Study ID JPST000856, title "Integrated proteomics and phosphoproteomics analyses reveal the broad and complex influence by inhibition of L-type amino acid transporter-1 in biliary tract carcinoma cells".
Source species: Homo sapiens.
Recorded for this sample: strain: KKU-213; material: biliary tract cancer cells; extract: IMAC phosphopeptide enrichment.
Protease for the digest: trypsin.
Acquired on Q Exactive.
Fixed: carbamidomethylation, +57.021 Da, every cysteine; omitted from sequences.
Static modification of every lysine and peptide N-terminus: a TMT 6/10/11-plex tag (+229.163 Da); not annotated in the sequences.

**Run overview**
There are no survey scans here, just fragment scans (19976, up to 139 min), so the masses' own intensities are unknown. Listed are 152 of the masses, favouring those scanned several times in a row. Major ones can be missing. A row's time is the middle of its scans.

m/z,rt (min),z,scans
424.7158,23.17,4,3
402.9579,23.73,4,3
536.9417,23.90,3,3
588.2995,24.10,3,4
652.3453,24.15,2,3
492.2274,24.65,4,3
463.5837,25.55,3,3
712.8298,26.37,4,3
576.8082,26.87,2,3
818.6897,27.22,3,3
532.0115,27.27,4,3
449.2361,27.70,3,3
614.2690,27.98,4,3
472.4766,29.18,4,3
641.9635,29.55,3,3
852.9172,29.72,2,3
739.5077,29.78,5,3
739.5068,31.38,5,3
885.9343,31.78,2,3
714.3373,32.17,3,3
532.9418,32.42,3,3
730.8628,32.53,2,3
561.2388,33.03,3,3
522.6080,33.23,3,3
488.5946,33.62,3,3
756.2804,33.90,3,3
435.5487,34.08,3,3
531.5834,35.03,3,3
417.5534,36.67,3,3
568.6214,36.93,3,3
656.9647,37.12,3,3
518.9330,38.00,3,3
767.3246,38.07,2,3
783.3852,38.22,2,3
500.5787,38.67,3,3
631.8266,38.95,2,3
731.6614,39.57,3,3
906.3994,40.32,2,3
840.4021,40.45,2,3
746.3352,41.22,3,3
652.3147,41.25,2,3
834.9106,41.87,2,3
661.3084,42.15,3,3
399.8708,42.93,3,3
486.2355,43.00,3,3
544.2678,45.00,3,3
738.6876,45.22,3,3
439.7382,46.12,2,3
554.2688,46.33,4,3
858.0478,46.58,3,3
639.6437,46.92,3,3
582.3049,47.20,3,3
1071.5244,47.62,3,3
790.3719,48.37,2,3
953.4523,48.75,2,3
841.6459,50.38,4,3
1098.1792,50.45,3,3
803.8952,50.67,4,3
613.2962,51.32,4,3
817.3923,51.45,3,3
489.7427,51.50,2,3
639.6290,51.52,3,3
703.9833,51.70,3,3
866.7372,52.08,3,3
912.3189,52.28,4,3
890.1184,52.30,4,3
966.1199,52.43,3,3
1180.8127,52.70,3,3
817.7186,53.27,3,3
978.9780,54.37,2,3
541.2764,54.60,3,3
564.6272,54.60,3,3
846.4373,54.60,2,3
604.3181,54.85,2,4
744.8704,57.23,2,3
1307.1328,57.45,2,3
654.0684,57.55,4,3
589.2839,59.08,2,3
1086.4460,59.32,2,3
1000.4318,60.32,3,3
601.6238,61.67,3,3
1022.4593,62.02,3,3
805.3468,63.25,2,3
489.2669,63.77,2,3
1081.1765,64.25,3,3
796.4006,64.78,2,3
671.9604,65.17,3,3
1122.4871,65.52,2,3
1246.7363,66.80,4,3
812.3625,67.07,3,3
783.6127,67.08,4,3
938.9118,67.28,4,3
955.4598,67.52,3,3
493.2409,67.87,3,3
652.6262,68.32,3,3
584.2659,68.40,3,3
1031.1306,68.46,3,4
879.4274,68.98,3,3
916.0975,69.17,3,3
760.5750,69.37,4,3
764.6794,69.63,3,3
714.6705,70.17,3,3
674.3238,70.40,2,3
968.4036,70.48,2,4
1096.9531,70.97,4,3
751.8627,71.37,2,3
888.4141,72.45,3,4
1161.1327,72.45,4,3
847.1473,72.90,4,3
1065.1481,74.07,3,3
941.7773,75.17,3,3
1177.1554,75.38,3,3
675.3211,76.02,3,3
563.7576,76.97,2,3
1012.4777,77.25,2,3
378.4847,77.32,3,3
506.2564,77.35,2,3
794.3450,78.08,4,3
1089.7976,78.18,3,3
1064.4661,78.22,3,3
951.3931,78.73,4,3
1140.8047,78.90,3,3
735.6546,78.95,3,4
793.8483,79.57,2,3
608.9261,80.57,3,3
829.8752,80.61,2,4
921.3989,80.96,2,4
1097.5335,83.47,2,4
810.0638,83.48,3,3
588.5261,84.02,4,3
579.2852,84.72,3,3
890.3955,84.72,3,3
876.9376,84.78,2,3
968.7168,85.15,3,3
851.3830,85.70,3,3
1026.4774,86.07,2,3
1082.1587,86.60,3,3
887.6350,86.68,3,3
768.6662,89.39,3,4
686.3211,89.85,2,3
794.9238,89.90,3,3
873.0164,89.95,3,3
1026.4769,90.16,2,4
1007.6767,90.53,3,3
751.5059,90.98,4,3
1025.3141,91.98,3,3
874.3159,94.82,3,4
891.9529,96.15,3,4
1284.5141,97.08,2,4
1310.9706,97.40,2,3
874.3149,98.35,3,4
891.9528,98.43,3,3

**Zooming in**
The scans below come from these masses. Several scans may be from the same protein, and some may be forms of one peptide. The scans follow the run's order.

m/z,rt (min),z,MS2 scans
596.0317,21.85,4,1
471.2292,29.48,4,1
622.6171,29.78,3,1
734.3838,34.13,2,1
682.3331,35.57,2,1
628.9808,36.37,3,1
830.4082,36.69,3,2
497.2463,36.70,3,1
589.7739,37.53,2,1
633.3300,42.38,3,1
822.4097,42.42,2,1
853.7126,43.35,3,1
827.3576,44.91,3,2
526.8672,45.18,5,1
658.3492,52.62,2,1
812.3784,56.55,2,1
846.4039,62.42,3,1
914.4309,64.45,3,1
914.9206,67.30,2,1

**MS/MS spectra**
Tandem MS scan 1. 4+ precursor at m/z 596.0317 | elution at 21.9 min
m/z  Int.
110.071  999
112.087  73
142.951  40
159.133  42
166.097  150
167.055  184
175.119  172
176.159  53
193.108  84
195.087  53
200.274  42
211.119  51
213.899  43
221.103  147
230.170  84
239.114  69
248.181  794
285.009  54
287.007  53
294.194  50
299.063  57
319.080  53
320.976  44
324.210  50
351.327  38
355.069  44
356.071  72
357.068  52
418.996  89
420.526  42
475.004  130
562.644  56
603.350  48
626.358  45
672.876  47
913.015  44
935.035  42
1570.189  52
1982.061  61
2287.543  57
First choice: not identified

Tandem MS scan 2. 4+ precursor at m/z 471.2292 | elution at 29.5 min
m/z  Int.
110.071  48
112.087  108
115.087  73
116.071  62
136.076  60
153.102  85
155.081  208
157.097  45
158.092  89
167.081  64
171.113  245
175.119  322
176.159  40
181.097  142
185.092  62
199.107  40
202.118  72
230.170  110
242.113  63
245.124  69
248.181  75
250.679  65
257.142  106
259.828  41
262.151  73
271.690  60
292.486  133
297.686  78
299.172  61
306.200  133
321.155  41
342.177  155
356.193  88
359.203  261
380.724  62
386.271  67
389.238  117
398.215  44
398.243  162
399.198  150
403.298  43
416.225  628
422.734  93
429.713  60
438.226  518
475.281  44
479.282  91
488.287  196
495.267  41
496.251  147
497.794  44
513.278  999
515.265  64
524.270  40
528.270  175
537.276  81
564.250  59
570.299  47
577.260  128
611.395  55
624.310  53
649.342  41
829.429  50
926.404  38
First choice: RRS[Phospho]PS[Phospho]PTPTPGPSR 80% or RRS[Phospho]PSPT[Phospho]PTPGPSR 20%
Localization is not certain.
Explained peaks, taking the likeliest candidate:
- 513.28: y5
- 416.23: y4
- 438.23: b5-H3PO4^2
- 175.12: y1
- 359.20: y3
- 171.11: PT-CO internal
- 155.08: PG internal
- 342.18: y3-NH3
- 399.20: y4-NH3
- 496.25: y5-NH3
- 181.10: PT-H2O internal
- 306.20: b3-H3PO4^2
- 577.26: b7-H2O^2
- 230.17: intact tag
- 112.09: imm(R-NH3)
- 257.14: y5^2
- 158.09: y1-NH3
- 356.19: y7^2
- 537.28: b7-H3PO4^2
- 262.15: y2
- 245.12: y2-NH3
- 386.27: b1
- 167.08: PS-H2O internal
- 242.11: GPS internal
- 185.09: PS internal
- 271.69: b2^2
- 611.40: b3-H3PO4
- 157.10: PS-CO internal
- 398.22: y4-H2O
- 495.27: y5-H2O
- 199.11: PT internal

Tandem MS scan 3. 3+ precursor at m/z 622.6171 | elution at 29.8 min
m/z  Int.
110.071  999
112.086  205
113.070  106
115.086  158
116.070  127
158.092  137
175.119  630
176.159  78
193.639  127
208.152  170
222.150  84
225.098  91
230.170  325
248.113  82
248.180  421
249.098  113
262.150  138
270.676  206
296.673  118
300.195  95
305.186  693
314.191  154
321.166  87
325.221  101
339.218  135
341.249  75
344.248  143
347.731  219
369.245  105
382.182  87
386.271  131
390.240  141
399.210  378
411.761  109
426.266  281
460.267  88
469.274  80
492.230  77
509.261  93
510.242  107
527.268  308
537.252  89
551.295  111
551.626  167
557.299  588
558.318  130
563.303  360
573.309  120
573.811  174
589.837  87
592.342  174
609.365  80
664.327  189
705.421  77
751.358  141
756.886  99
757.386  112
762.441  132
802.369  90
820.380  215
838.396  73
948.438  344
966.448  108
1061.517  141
First choice: RGPS[Phospho]LGAS[Phospho]SHQHSR 80% or RGPS[Phospho]LGASS[Phospho]HQHSR 15%
Localization is not certain.
Explained peaks, taking the likeliest candidate:
- 110.07: imm(H)
- 305.19: b4-H3PO4^2
- 175.12: y1
- 399.21: y3
- 948.44: y9-H3PO4
- 230.17: intact tag
- 527.27: y4
- 426.27: b2-NH3
- 820.38: y7-H3PO4
- 270.68: b3^2
- 112.09: imm(R-NH3)
- 664.33: y5
- 390.24: b6-H3PO4^2
- 751.36: y6
- 1061.52: y10-H3PO4
- 262.15: y2
- 158.09: y1-NH3
- 386.27: b1
- 193.64: b1^2
- 510.24: y4-NH3
- 509.26: y4-H2O
- 225.10: SH internal
- 382.18: y3-NH3
- 222.15: b2^2
- 609.37: b4-H3PO4

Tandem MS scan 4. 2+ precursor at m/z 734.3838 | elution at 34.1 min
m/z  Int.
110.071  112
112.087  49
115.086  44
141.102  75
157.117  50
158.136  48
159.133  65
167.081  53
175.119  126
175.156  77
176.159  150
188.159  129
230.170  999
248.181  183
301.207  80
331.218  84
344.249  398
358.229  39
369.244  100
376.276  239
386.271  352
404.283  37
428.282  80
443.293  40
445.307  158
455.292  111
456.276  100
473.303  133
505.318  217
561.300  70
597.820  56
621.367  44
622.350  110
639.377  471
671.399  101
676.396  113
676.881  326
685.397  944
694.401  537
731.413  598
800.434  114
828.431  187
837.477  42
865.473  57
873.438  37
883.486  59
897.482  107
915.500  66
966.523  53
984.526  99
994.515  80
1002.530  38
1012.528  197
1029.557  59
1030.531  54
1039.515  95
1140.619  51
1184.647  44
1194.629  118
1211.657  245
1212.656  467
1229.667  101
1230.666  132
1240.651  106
First choice: RSPS[Phospho]PEEK 99%
Explained peaks:
- 230.17: intact tag
- 685.40: p-H3PO4^2
- 731.41: y4
- 639.38: b4-H3PO4
- 386.27: b1
- 376.28: y1
- 505.32: y2
- 445.31: a2
- 473.30: b2
- 800.43: y5-H3PO4
- 455.29: b2-H2O
- 897.48: y6-H3PO4
- 456.28: b2-NH3
- 984.53: y7-H3PO4
- 994.52: b7-H3PO4
- 865.47: b6-H3PO4
- 112.09: imm(R-NH3)

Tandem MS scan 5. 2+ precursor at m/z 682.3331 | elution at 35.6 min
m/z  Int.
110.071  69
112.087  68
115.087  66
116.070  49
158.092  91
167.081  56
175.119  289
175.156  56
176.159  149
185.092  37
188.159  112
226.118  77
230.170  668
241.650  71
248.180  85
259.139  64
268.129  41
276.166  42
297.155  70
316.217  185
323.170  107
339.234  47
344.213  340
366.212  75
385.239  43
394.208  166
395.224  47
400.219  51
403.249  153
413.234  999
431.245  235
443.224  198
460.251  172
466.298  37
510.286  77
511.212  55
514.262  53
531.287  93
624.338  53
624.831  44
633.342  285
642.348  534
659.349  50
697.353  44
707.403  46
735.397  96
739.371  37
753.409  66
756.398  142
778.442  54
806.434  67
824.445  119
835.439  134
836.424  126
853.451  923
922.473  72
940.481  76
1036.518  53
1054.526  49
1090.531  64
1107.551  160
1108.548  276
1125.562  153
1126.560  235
First choice: NS[Phospho]PPQAPSTR 99%
Explained peaks:
- 413.23: b2-H3PO4
- 853.45: y8
- 230.17: intact tag
- 344.21: b1
- 175.12: y1
- 633.34: p-H3PO4^2
- 443.22: y4-NH3
- 316.22: a1
- 460.25: y4
- 394.21: PPQA internal
- 756.40: y7
- 835.44: y8-H2O
- 836.42: y8-NH3
- 323.17: PPQ internal
- 735.40: b5-H3PO4
- 531.29: y5
- 158.09: y1-NH3
- 510.29: b3-H3PO4
- 226.12: PQ internal
- 922.47: y9-H3PO4
- 297.16: PQA internal
- 112.09: imm(R-NH3)
- 806.43: b6-H3PO4
- 259.14: y2-NH3
- 167.08: PS-H2O internal
- 511.21: b2
- 514.26: y5-NH3
- 659.35: y6
- 276.17: y2
- 185.09: PS internal
- 739.37: y7-NH3

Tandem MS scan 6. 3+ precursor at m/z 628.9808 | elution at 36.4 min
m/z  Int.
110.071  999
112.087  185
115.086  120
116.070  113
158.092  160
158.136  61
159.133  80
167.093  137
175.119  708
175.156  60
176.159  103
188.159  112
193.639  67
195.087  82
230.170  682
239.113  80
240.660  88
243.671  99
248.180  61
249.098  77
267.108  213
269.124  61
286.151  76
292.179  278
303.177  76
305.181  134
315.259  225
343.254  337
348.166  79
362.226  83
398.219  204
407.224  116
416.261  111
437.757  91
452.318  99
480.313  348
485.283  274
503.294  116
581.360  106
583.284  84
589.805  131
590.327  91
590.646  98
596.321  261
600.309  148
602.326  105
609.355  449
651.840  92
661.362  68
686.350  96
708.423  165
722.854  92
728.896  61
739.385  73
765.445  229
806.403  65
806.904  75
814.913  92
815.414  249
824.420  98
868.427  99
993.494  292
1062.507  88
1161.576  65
First choice: LHEVGHERDS[Phospho]LQR 99%
Explained peaks:
- 110.07: imm(H)
- 175.12: y1
- 230.17: intact tag
- 609.36: b3
- 480.31: b2
- 343.25: b1
- 485.28: y4-H3PO4
- 596.32: p-H3PO4^3
- 765.45: b5
- 315.26: a1
- 267.11: HE internal
- 112.09: imm(R-NH3)
- 708.42: b4
- 158.09: y1-NH3
- 600.31: y5-H3PO4
- 167.09: GH-CO internal
- 305.18: b3^2
- 589.81: y10-H3PO4^2
- 416.26: y3
- 581.36: a3
- 452.32: a2
- 686.35: b10-H3PO4^2
- 651.84: b9^2
- 722.85: y12-H3PO4^2
- 240.66: b2^2
- 195.09: GH internal
- 239.11: HE-CO internal
- 249.10: HE-H2O internal
- 286.15: y2-NH3
- 303.18: y2

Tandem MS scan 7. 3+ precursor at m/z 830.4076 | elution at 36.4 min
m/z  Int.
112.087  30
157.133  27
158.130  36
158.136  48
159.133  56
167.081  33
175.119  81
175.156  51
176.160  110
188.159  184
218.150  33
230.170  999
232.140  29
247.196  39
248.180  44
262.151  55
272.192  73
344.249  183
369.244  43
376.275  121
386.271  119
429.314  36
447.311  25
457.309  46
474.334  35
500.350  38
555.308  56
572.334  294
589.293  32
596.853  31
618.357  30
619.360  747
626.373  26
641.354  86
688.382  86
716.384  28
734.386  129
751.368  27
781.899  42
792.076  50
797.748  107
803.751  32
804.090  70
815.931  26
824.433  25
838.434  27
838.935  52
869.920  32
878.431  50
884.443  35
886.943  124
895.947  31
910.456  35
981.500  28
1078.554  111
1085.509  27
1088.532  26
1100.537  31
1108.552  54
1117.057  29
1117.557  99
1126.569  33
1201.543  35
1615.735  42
First choice: RADSGEEENT[Phospho]KN[Deamidated]GGEK 80%
Explained peaks:
- 230.17: intact tag
- 619.36: y4
- 572.33: b3
- 734.39: y5
- 886.94: b12-H3PO4^2
- 376.28: y1
- 386.27: b1
- 797.75: p-H3PO4^3
- 641.35: b4-H2O
- 555.31: b3-NH3
- 838.94: y11-H3PO4^2+i
- 457.31: b2
- 429.31: a2
- 910.46: y13-H3PO4^2
- 112.09: imm(R-NH3)
- 716.38: b5
- 1085.51: b8-H2O
- 838.43: y11-H3PO4^2

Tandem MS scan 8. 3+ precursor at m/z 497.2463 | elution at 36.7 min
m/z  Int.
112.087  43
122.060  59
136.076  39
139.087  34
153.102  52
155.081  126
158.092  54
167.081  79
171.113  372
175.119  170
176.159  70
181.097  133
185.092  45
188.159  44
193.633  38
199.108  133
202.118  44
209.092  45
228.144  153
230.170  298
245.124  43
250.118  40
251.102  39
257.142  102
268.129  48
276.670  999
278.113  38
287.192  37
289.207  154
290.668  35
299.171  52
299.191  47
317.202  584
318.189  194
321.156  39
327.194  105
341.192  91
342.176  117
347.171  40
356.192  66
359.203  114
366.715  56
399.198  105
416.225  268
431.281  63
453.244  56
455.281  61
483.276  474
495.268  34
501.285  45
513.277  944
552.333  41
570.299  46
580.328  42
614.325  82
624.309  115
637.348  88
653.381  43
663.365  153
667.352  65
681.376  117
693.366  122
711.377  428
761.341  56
First choice: SPS[Phospho]PTPTPGPSR 80% or SPSPT[Phospho]PTPGPSR 20%
Localization is not certain.
Explained peaks, taking the likeliest candidate:
- 513.28: y5
- 317.20: b1
- 483.28: b3-H3PO4
- 711.38: y7
- 171.11: PT-CO internal
- 230.17: intact tag
- 416.23: y4
- 175.12: y1
- 289.21: a1
- 181.10: PT-H2O internal
- 199.11: PT internal
- 155.08: PG internal
- 693.37: y7-H2O
- 342.18: y3-NH3
- 681.38: b5-H3PO4
- 359.20: y3
- 399.20: y4-NH3
- 257.14: y5^2
- 341.19: y3-H2O
- 614.33: y6
- 167.08: PS-H2O internal
- 356.19: y7^2
- 761.34: b5-H2O
- 158.09: y1-NH3
- 185.09: PS internal
- 245.12: y2-NH3
- 112.09: imm(R-NH3)
- 580.33: b4-H3PO4
- 495.27: y5-H2O

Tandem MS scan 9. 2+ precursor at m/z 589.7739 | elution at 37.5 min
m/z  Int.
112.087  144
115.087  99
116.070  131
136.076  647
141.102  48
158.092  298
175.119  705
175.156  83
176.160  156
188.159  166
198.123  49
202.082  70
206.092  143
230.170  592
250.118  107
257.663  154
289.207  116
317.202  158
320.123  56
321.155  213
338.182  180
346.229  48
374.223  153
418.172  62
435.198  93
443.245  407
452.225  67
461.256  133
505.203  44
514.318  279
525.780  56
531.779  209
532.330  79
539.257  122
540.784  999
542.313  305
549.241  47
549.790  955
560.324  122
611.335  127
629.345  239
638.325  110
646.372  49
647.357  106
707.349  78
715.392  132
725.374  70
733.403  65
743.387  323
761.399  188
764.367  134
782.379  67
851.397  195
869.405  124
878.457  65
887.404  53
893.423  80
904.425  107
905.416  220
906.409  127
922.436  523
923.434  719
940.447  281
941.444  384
First choice: SGS[Phospho]VSNYR 90% or SGSVS[Phospho]NYR 10%
Localization is not certain.
Explained peaks, taking the likeliest candidate:
- 540.78: p-H3PO4^2
- 175.12: y1
- 136.08: imm(Y)
- 230.17: intact tag
- 443.25: b3-H3PO4
- 743.39: b6-H3PO4
- 542.31: b4-H3PO4
- 158.09: y1-NH3
- 629.35: b5-H3PO4
- 321.16: y2-NH3
- 338.18: y2
- 317.20: b1
- 374.22: b2
- 112.09: imm(R-NH3)
- 764.37: y7-H3PO4
- 539.26: y4
- 289.21: a1
- 638.33: y5
- 435.20: y3-NH3
- 707.35: y6-H3PO4
- 202.08: SN internal
- 452.23: y3
- 346.23: a2

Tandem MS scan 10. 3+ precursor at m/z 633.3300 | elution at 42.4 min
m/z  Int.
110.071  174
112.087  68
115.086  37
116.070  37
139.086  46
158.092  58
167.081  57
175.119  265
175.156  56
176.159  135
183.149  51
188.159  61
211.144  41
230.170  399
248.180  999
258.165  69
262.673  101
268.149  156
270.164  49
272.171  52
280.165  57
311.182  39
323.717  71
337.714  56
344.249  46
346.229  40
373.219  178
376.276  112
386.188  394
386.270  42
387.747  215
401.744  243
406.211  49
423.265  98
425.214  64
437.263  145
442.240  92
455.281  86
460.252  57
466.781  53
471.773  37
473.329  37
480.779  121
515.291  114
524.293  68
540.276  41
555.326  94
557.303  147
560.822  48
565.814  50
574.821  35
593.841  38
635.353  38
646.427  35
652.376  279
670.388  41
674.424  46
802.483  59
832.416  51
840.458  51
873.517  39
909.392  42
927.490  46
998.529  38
First choice: REMVYASRESSPTR 80%
Explained peaks:
- 230.17: intact tag
- 175.12: y1
- 373.22: y3
- 442.24: y4-H2O
- 258.17: b2^2
- 112.09: imm(R-NH3)
- 158.09: y1-NH3
- 460.25: y4
- 832.42: y7
- 386.27: b1

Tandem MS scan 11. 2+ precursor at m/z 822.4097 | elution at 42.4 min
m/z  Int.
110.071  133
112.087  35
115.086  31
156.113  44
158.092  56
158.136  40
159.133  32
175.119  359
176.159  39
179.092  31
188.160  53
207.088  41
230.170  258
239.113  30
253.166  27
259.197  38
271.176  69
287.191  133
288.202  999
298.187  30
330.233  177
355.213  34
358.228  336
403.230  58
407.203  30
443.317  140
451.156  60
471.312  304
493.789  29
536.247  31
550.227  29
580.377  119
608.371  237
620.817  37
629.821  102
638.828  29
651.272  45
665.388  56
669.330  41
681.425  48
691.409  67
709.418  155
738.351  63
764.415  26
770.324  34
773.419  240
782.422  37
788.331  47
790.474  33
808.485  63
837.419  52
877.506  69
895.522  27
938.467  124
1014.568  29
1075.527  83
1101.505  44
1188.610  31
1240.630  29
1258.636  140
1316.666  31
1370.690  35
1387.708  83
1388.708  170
First choice: GALHTVS[Phospho]HEDIR 99%
Explained peaks:
- 288.20: y2
- 175.12: y1
- 358.23: b2
- 471.31: b3
- 230.17: intact tag
- 773.42: p-H3PO4^2
- 608.37: b4
- 330.23: a2
- 709.42: b5
- 443.32: a3
- 1258.64: b10-H3PO4
- 287.19: b1
- 110.07: imm(H)
- 938.47: y8-H3PO4
- 580.38: a4
- 629.82: b10-H3PO4^2
- 1075.53: y9-H3PO4
- 271.18: y2-NH3
- 877.51: b7-H3PO4
- 691.41: b5-H2O
- 738.35: y6-H3PO4
- 808.49: b6
- 403.23: y3
- 158.09: y1-NH3
- 837.42: y7-H3PO4
- 681.43: a5
- 669.33: y5
- 259.20: a1
- 112.09: imm(R-NH3)
- 790.47: b6-H2O
- 1188.61: y10-H3PO4
- 239.11: HT internal
- 1014.57: b8-H3PO4

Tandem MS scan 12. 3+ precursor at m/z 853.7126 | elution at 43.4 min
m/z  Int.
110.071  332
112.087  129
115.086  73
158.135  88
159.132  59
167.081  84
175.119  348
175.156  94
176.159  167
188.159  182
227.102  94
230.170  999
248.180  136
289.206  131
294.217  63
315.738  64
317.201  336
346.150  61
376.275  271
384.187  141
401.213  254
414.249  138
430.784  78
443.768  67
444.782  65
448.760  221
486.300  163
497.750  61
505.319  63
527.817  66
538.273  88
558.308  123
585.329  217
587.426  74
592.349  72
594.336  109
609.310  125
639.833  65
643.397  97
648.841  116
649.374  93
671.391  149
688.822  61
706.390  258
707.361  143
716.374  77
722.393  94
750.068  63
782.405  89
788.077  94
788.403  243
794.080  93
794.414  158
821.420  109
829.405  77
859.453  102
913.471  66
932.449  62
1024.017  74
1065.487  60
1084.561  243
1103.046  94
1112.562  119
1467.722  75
First choice: KATET[Phospho]T[Phospho]DEDEDGGSEK 85%
Explained peaks:
- 230.17: intact tag
- 376.28: y1
- 706.39: y5
- 486.30: b5-H3PO4^2
- 821.42: y6
- 649.37: y4
- 587.43: b1
- 592.35: y3
- 444.78: b4^2
- 505.32: y2
- 294.22: b1^2
- 932.45: y7-H2O
- 1065.49: y8

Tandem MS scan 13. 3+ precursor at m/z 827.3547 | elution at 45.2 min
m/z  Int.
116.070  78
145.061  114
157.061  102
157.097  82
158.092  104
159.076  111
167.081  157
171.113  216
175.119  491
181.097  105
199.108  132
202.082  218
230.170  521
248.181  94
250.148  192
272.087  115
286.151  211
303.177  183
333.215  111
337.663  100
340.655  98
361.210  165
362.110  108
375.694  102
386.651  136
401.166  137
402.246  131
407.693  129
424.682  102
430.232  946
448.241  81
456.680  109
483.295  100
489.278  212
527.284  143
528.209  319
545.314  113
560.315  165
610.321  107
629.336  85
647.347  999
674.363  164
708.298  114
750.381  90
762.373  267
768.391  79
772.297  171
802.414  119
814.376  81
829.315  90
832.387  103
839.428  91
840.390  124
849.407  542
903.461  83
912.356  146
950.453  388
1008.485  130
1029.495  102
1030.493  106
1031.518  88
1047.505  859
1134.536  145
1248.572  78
First choice: MS[Phospho]PM[Oxidation]GTASGSNSPTSDSASVQR 90%
Explained peaks:
- 647.35: y6
- 430.23: b2-H3PO4
- 1047.51: y10
- 849.41: y8
- 230.17: intact tag
- 175.12: y1
- 950.45: y9
- 528.21: b2
- 762.37: y7
- 202.08: SN internal
- 171.11: PT-CO internal
- 489.28: y4
- 286.15: y2-NH3
- 303.18: y2
- 772.30: b4
- 361.21: b1
- 560.32: y5
- 912.36: b6-H2O
- 1134.54: y11
- 527.28: b3-H3PO4
- 401.17: PTSD internal
- 199.11: PT internal
- 402.25: y3
- 145.06: SG internal
- 708.30: b4-CH4SO
- 333.22: a1
- 159.08: GT internal
- 1030.49: y10-H2O+i
- 181.10: PT-H2O internal
- 158.09: y1-NH3
- 832.39: b6-H3PO4
- 1029.50: y10-H2O
- 829.32: b5
- 629.34: y6-H2O
- 1248.57: y12

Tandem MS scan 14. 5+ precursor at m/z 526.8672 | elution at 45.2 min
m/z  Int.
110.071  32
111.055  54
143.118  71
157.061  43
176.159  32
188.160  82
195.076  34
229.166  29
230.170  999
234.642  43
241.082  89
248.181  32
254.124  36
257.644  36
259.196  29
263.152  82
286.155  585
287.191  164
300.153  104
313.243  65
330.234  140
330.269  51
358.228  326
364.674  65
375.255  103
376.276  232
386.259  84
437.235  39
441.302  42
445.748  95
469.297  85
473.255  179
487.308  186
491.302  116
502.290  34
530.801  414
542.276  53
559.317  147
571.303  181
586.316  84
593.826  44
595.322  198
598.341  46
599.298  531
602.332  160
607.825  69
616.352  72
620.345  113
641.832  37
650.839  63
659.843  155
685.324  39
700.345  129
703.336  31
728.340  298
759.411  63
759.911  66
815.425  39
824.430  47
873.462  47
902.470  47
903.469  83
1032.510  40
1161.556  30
First choice: GADS[Phospho]GEEKEEGINREDK 90%
Explained peaks:
- 230.17: intact tag
- 599.30: b5-H3PO4
- 530.80: y7^2
- 358.23: b2
- 728.34: b6-H3PO4
- 376.28: y1
- 595.32: y8^2
- 487.31: EK internal
- 473.26: b3
- 287.19: b1
- 602.33: y11^3
- 659.84: y9^2
- 559.32: y10^3
- 330.23: a2
- 491.30: y2
- 620.35: y3
- 300.15: EGI internal
- 445.75: y5^2
- 469.30: EK-H2O internal
- 586.32: y8-H2O^2
- 616.35: EEK internal
- 607.83: b8-H3PO4^2
- 650.84: y9-H2O^2
- 542.28: b4-H3PO4
- 873.46: y5-NH3
- 598.34: EEK-H2O internal
- 437.24: y5-NH3^2
- 502.29: y6^2
- 259.20: a1

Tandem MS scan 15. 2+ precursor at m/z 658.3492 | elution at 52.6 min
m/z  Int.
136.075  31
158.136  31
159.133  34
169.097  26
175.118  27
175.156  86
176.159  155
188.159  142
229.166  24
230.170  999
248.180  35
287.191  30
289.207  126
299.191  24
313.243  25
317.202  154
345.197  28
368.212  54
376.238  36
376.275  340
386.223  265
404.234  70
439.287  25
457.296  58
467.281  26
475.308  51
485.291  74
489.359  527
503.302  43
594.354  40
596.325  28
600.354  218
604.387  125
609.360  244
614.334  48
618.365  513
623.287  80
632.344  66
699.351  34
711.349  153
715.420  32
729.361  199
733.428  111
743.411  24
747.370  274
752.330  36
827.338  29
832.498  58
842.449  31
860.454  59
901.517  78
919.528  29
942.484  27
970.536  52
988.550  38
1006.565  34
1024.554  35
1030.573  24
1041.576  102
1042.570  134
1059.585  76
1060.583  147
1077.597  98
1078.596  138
First choice: SS[Phospho]LDDLK 75%
Explained peaks:
- 230.17: intact tag
- 489.36: y2
- 376.28: y1
- 386.22: b2-H3PO4
- 609.36: p-H3PO4^2
- 729.36: b5-H3PO4
- 317.20: b1
- 289.21: a1
- 604.39: y3
- 901.52: y6-H3PO4
- 832.50: y5
- 614.33: b4-H3PO4
- 842.45: b6-H3PO4
- 827.34: b5

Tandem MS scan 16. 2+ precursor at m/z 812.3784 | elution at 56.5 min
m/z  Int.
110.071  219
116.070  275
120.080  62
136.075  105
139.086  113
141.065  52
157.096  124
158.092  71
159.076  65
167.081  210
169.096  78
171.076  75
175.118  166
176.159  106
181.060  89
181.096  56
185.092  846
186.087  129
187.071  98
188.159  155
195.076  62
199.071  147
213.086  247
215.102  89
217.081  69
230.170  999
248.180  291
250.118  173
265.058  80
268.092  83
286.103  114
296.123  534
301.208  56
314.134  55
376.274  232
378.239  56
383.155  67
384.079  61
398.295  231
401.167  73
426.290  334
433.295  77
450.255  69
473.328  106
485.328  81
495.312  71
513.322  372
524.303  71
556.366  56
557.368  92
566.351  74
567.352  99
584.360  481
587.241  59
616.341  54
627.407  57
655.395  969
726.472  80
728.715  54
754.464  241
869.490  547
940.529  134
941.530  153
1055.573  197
First choice: PVSAAVDANASES[Phospho]P 95%
Explained peaks:
- 230.17: intact tag
- 655.40: b5
- 185.09: y2-H3PO4
- 869.49: b7
- 584.36: b4
- 513.32: b3
- 426.29: b2
- 116.07: y1
- 754.46: b6
- 398.30: a2
- 941.53: b8+i
- 199.07: SE-H2O internal
- 940.53: b8
- 186.09: AN internal
- 187.07: DA internal
- 215.10: VD internal
- 485.33: a3
- 265.06: y2-H2O
- 726.47: a6
- 566.35: b4-H2O
- 401.17: y4-H3PO4
- 495.31: b3-H2O
- 158.09: AN-CO internal
- 217.08: SE internal
- 159.08: SA internal
- 384.08: SES[Phospho] internal
- 556.37: a4
- 314.13: y3-H3PO4
- 141.07: SA-H2O internal

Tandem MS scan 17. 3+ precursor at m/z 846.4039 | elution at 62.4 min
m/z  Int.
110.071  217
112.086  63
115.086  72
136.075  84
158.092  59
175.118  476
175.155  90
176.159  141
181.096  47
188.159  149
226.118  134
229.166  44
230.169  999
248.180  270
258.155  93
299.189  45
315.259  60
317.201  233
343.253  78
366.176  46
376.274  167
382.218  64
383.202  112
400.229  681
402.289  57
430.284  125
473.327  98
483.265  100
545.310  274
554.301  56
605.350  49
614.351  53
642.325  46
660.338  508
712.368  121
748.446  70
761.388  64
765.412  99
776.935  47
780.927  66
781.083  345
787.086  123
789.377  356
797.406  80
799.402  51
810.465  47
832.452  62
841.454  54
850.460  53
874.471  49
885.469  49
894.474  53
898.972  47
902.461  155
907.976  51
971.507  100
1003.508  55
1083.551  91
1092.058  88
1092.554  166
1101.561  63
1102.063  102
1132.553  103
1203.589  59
First choice: SIDDEITEAKS[Phospho]GTAT[Phospho]PQR 90% or SIDDEITEAKSGT[Phospho]AT[Phospho]PQR 5%
Localization is not certain.
Explained peaks, taking the likeliest candidate:
- 230.17: intact tag
- 400.23: y3
- 660.34: b4
- 175.12: y1
- 789.38: b5
- 545.31: b3
- 317.20: b1
- 902.46: b6
- 226.12: PQ internal
- 430.28: b2
- 712.37: y7-H3PO4
- 383.20: y3-NH3
- 1132.55: b8
- 483.27: y4-H3PO4
- 780.93: b10^2
- 382.22: y3-H2O
- 761.39: a5
- 112.09: imm(R-NH3)
- 158.09: y1-NH3
- 1203.59: b9
- 402.29: a2
- 554.30: y5-H3PO4
- 1003.51: b7
- 894.47: b13-H3PO4^2
- 874.47: a6
- 642.33: b4-H2O

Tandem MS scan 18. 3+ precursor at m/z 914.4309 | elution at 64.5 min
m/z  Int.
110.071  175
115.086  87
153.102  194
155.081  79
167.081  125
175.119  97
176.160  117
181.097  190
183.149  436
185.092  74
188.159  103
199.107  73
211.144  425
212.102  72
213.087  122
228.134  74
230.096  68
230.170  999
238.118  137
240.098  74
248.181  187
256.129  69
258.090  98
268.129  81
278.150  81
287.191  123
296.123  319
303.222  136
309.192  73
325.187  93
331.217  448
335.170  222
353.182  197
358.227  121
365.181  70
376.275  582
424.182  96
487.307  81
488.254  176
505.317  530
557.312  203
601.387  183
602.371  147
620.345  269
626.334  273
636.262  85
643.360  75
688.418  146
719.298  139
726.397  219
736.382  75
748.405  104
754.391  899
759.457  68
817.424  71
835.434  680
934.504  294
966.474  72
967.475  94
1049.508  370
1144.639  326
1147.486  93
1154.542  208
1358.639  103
First choice: TPES[Phospho]QPDT[Phospho]PPGTPLVSQDEK 90% or TPES[Phospho]QPDTPPGT[Phospho]PLVSQDEK 5%
Localization is not certain.
Explained peaks, taking the likeliest candidate:
- 230.17: intact tag
- 754.39: b5-H3PO4
- 835.43: y5
- 376.28: y1
- 505.32: y2
- 331.22: b1
- 1144.64: y8
- 934.50: y6
- 626.33: b4-H3PO4
- 620.35: y3
- 557.31: b3
- 353.18: PPGT internal
- 238.12: PGT-H2O internal
- 303.22: a1
- 748.41: y4
- 1147.49: b8-H3PO4
- 487.31: y2-H2O
- 966.47: b7-H3PO4
- 817.42: y5-H2O
- 256.13: PGT internal

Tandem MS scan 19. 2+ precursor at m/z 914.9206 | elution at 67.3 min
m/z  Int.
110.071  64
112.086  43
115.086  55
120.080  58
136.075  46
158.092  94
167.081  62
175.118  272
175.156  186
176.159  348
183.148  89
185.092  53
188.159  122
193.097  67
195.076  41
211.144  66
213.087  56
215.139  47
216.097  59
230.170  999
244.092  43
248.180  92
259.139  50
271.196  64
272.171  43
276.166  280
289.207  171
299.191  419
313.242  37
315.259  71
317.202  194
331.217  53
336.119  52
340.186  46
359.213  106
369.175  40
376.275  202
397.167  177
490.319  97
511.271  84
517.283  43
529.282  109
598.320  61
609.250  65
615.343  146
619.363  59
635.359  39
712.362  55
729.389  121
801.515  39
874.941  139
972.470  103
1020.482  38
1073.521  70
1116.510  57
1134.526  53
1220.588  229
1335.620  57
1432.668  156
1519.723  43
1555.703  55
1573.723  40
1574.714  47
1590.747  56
First choice: S[Phospho]PDFTNENPLETR 99%
Explained peaks:
- 230.17: intact tag
- 276.17: y2
- 175.12: y1
- 1220.59: y10
- 397.17: b1
- 1432.67: y12
- 615.34: y5
- 729.39: y6
- 972.47: y8
- 158.09: y1-NH3
- 511.27: b3-H3PO4
- 1073.52: y9
- 609.25: b3
- 598.32: y5-NH3
- 120.08: imm(F)
- 1335.62: y11
- 1116.51: b8-H3PO4
- 712.36: y6-NH3
- 259.14: y2-NH3
- 340.19: PLE internal
- 112.09: imm(R-NH3)
- 369.18: a1

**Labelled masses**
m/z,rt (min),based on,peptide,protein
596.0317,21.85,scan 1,unknown,-
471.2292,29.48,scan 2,RRS[Phospho]PS[Phospho]PTPTPGPSR (site uncertain),CENPA
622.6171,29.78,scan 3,RGPS[Phospho]LGAS[Phospho]SHQHSR (site uncertain),CENPA
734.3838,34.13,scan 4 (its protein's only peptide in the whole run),RSPS[Phospho]PEEK,DNAJB2 (rests on one peptide)
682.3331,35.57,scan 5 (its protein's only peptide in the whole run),NS[Phospho]PPQAPSTR,STK11IP (rests on one peptide)
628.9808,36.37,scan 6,LHEVGHERDS[Phospho]LQR,PPFIA1
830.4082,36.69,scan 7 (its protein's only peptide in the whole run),RADSGEEENT[Phospho]KN[Deamidated]GGEK (uncertain),"PBDC1, if the peptide is right (rests on one peptide)"
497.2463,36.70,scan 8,SPS[Phospho]PTPTPGPSR (site uncertain),CENPA
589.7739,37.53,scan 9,SGS[Phospho]VSNYR (site uncertain),PRKAA1
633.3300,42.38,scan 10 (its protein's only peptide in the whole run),REMVYASRESSPTR (uncertain),"SRCIN1, if the peptide is right (rests on one peptide)"
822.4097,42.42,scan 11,GALHTVS[Phospho]HEDIR,PPFIA1
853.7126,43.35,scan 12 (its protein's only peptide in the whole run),KATET[Phospho]T[Phospho]DEDEDGGSEK,KDM1B (rests on one peptide)
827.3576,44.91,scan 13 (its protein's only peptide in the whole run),MS[Phospho]PM[Oxidation]GTASGSNSPTSDSASVQR,ZFAND5 (rests on one peptide)
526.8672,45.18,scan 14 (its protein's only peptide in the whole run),GADS[Phospho]GEEKEEGINREDK,PBDC1 (rests on one peptide)
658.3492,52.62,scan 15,SS[Phospho]LDDLK (uncertain),-
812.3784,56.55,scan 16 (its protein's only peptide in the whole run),PVSAAVDANASES[Phospho]P,GORASP2 (rests on one peptide)
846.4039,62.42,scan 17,SIDDEITEAKS[Phospho]GTAT[Phospho]PQR (site uncertain),PRKAA1
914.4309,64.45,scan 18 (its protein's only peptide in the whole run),TPES[Phospho]QPDT[Phospho]PPGTPLVSQDEK (site uncertain),PNKP (rests on one peptide)
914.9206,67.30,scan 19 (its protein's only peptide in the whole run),S[Phospho]PDFTNENPLETR,ATP1A1 (rests on one peptide)

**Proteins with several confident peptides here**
- Scans 2, 3 and 8: 3 peptides of Histone H3-like centromeric protein A (CENPA, P49450). These scans cover residues 15-42 of its 140 residues.
- Scans 6 and 11: 2 peptides of Liprin-alpha-1 (PPFIA1, Q13136). These scans cover residues 68-80 and 757-768 of its 1202 residues.
- Scans 9 and 17: 2 peptides of 5'-AMP-activated protein kinase catalytic subunit alpha-1 (PRKAA1, Q13131). These scans cover residues 476-501 of its 559 residues.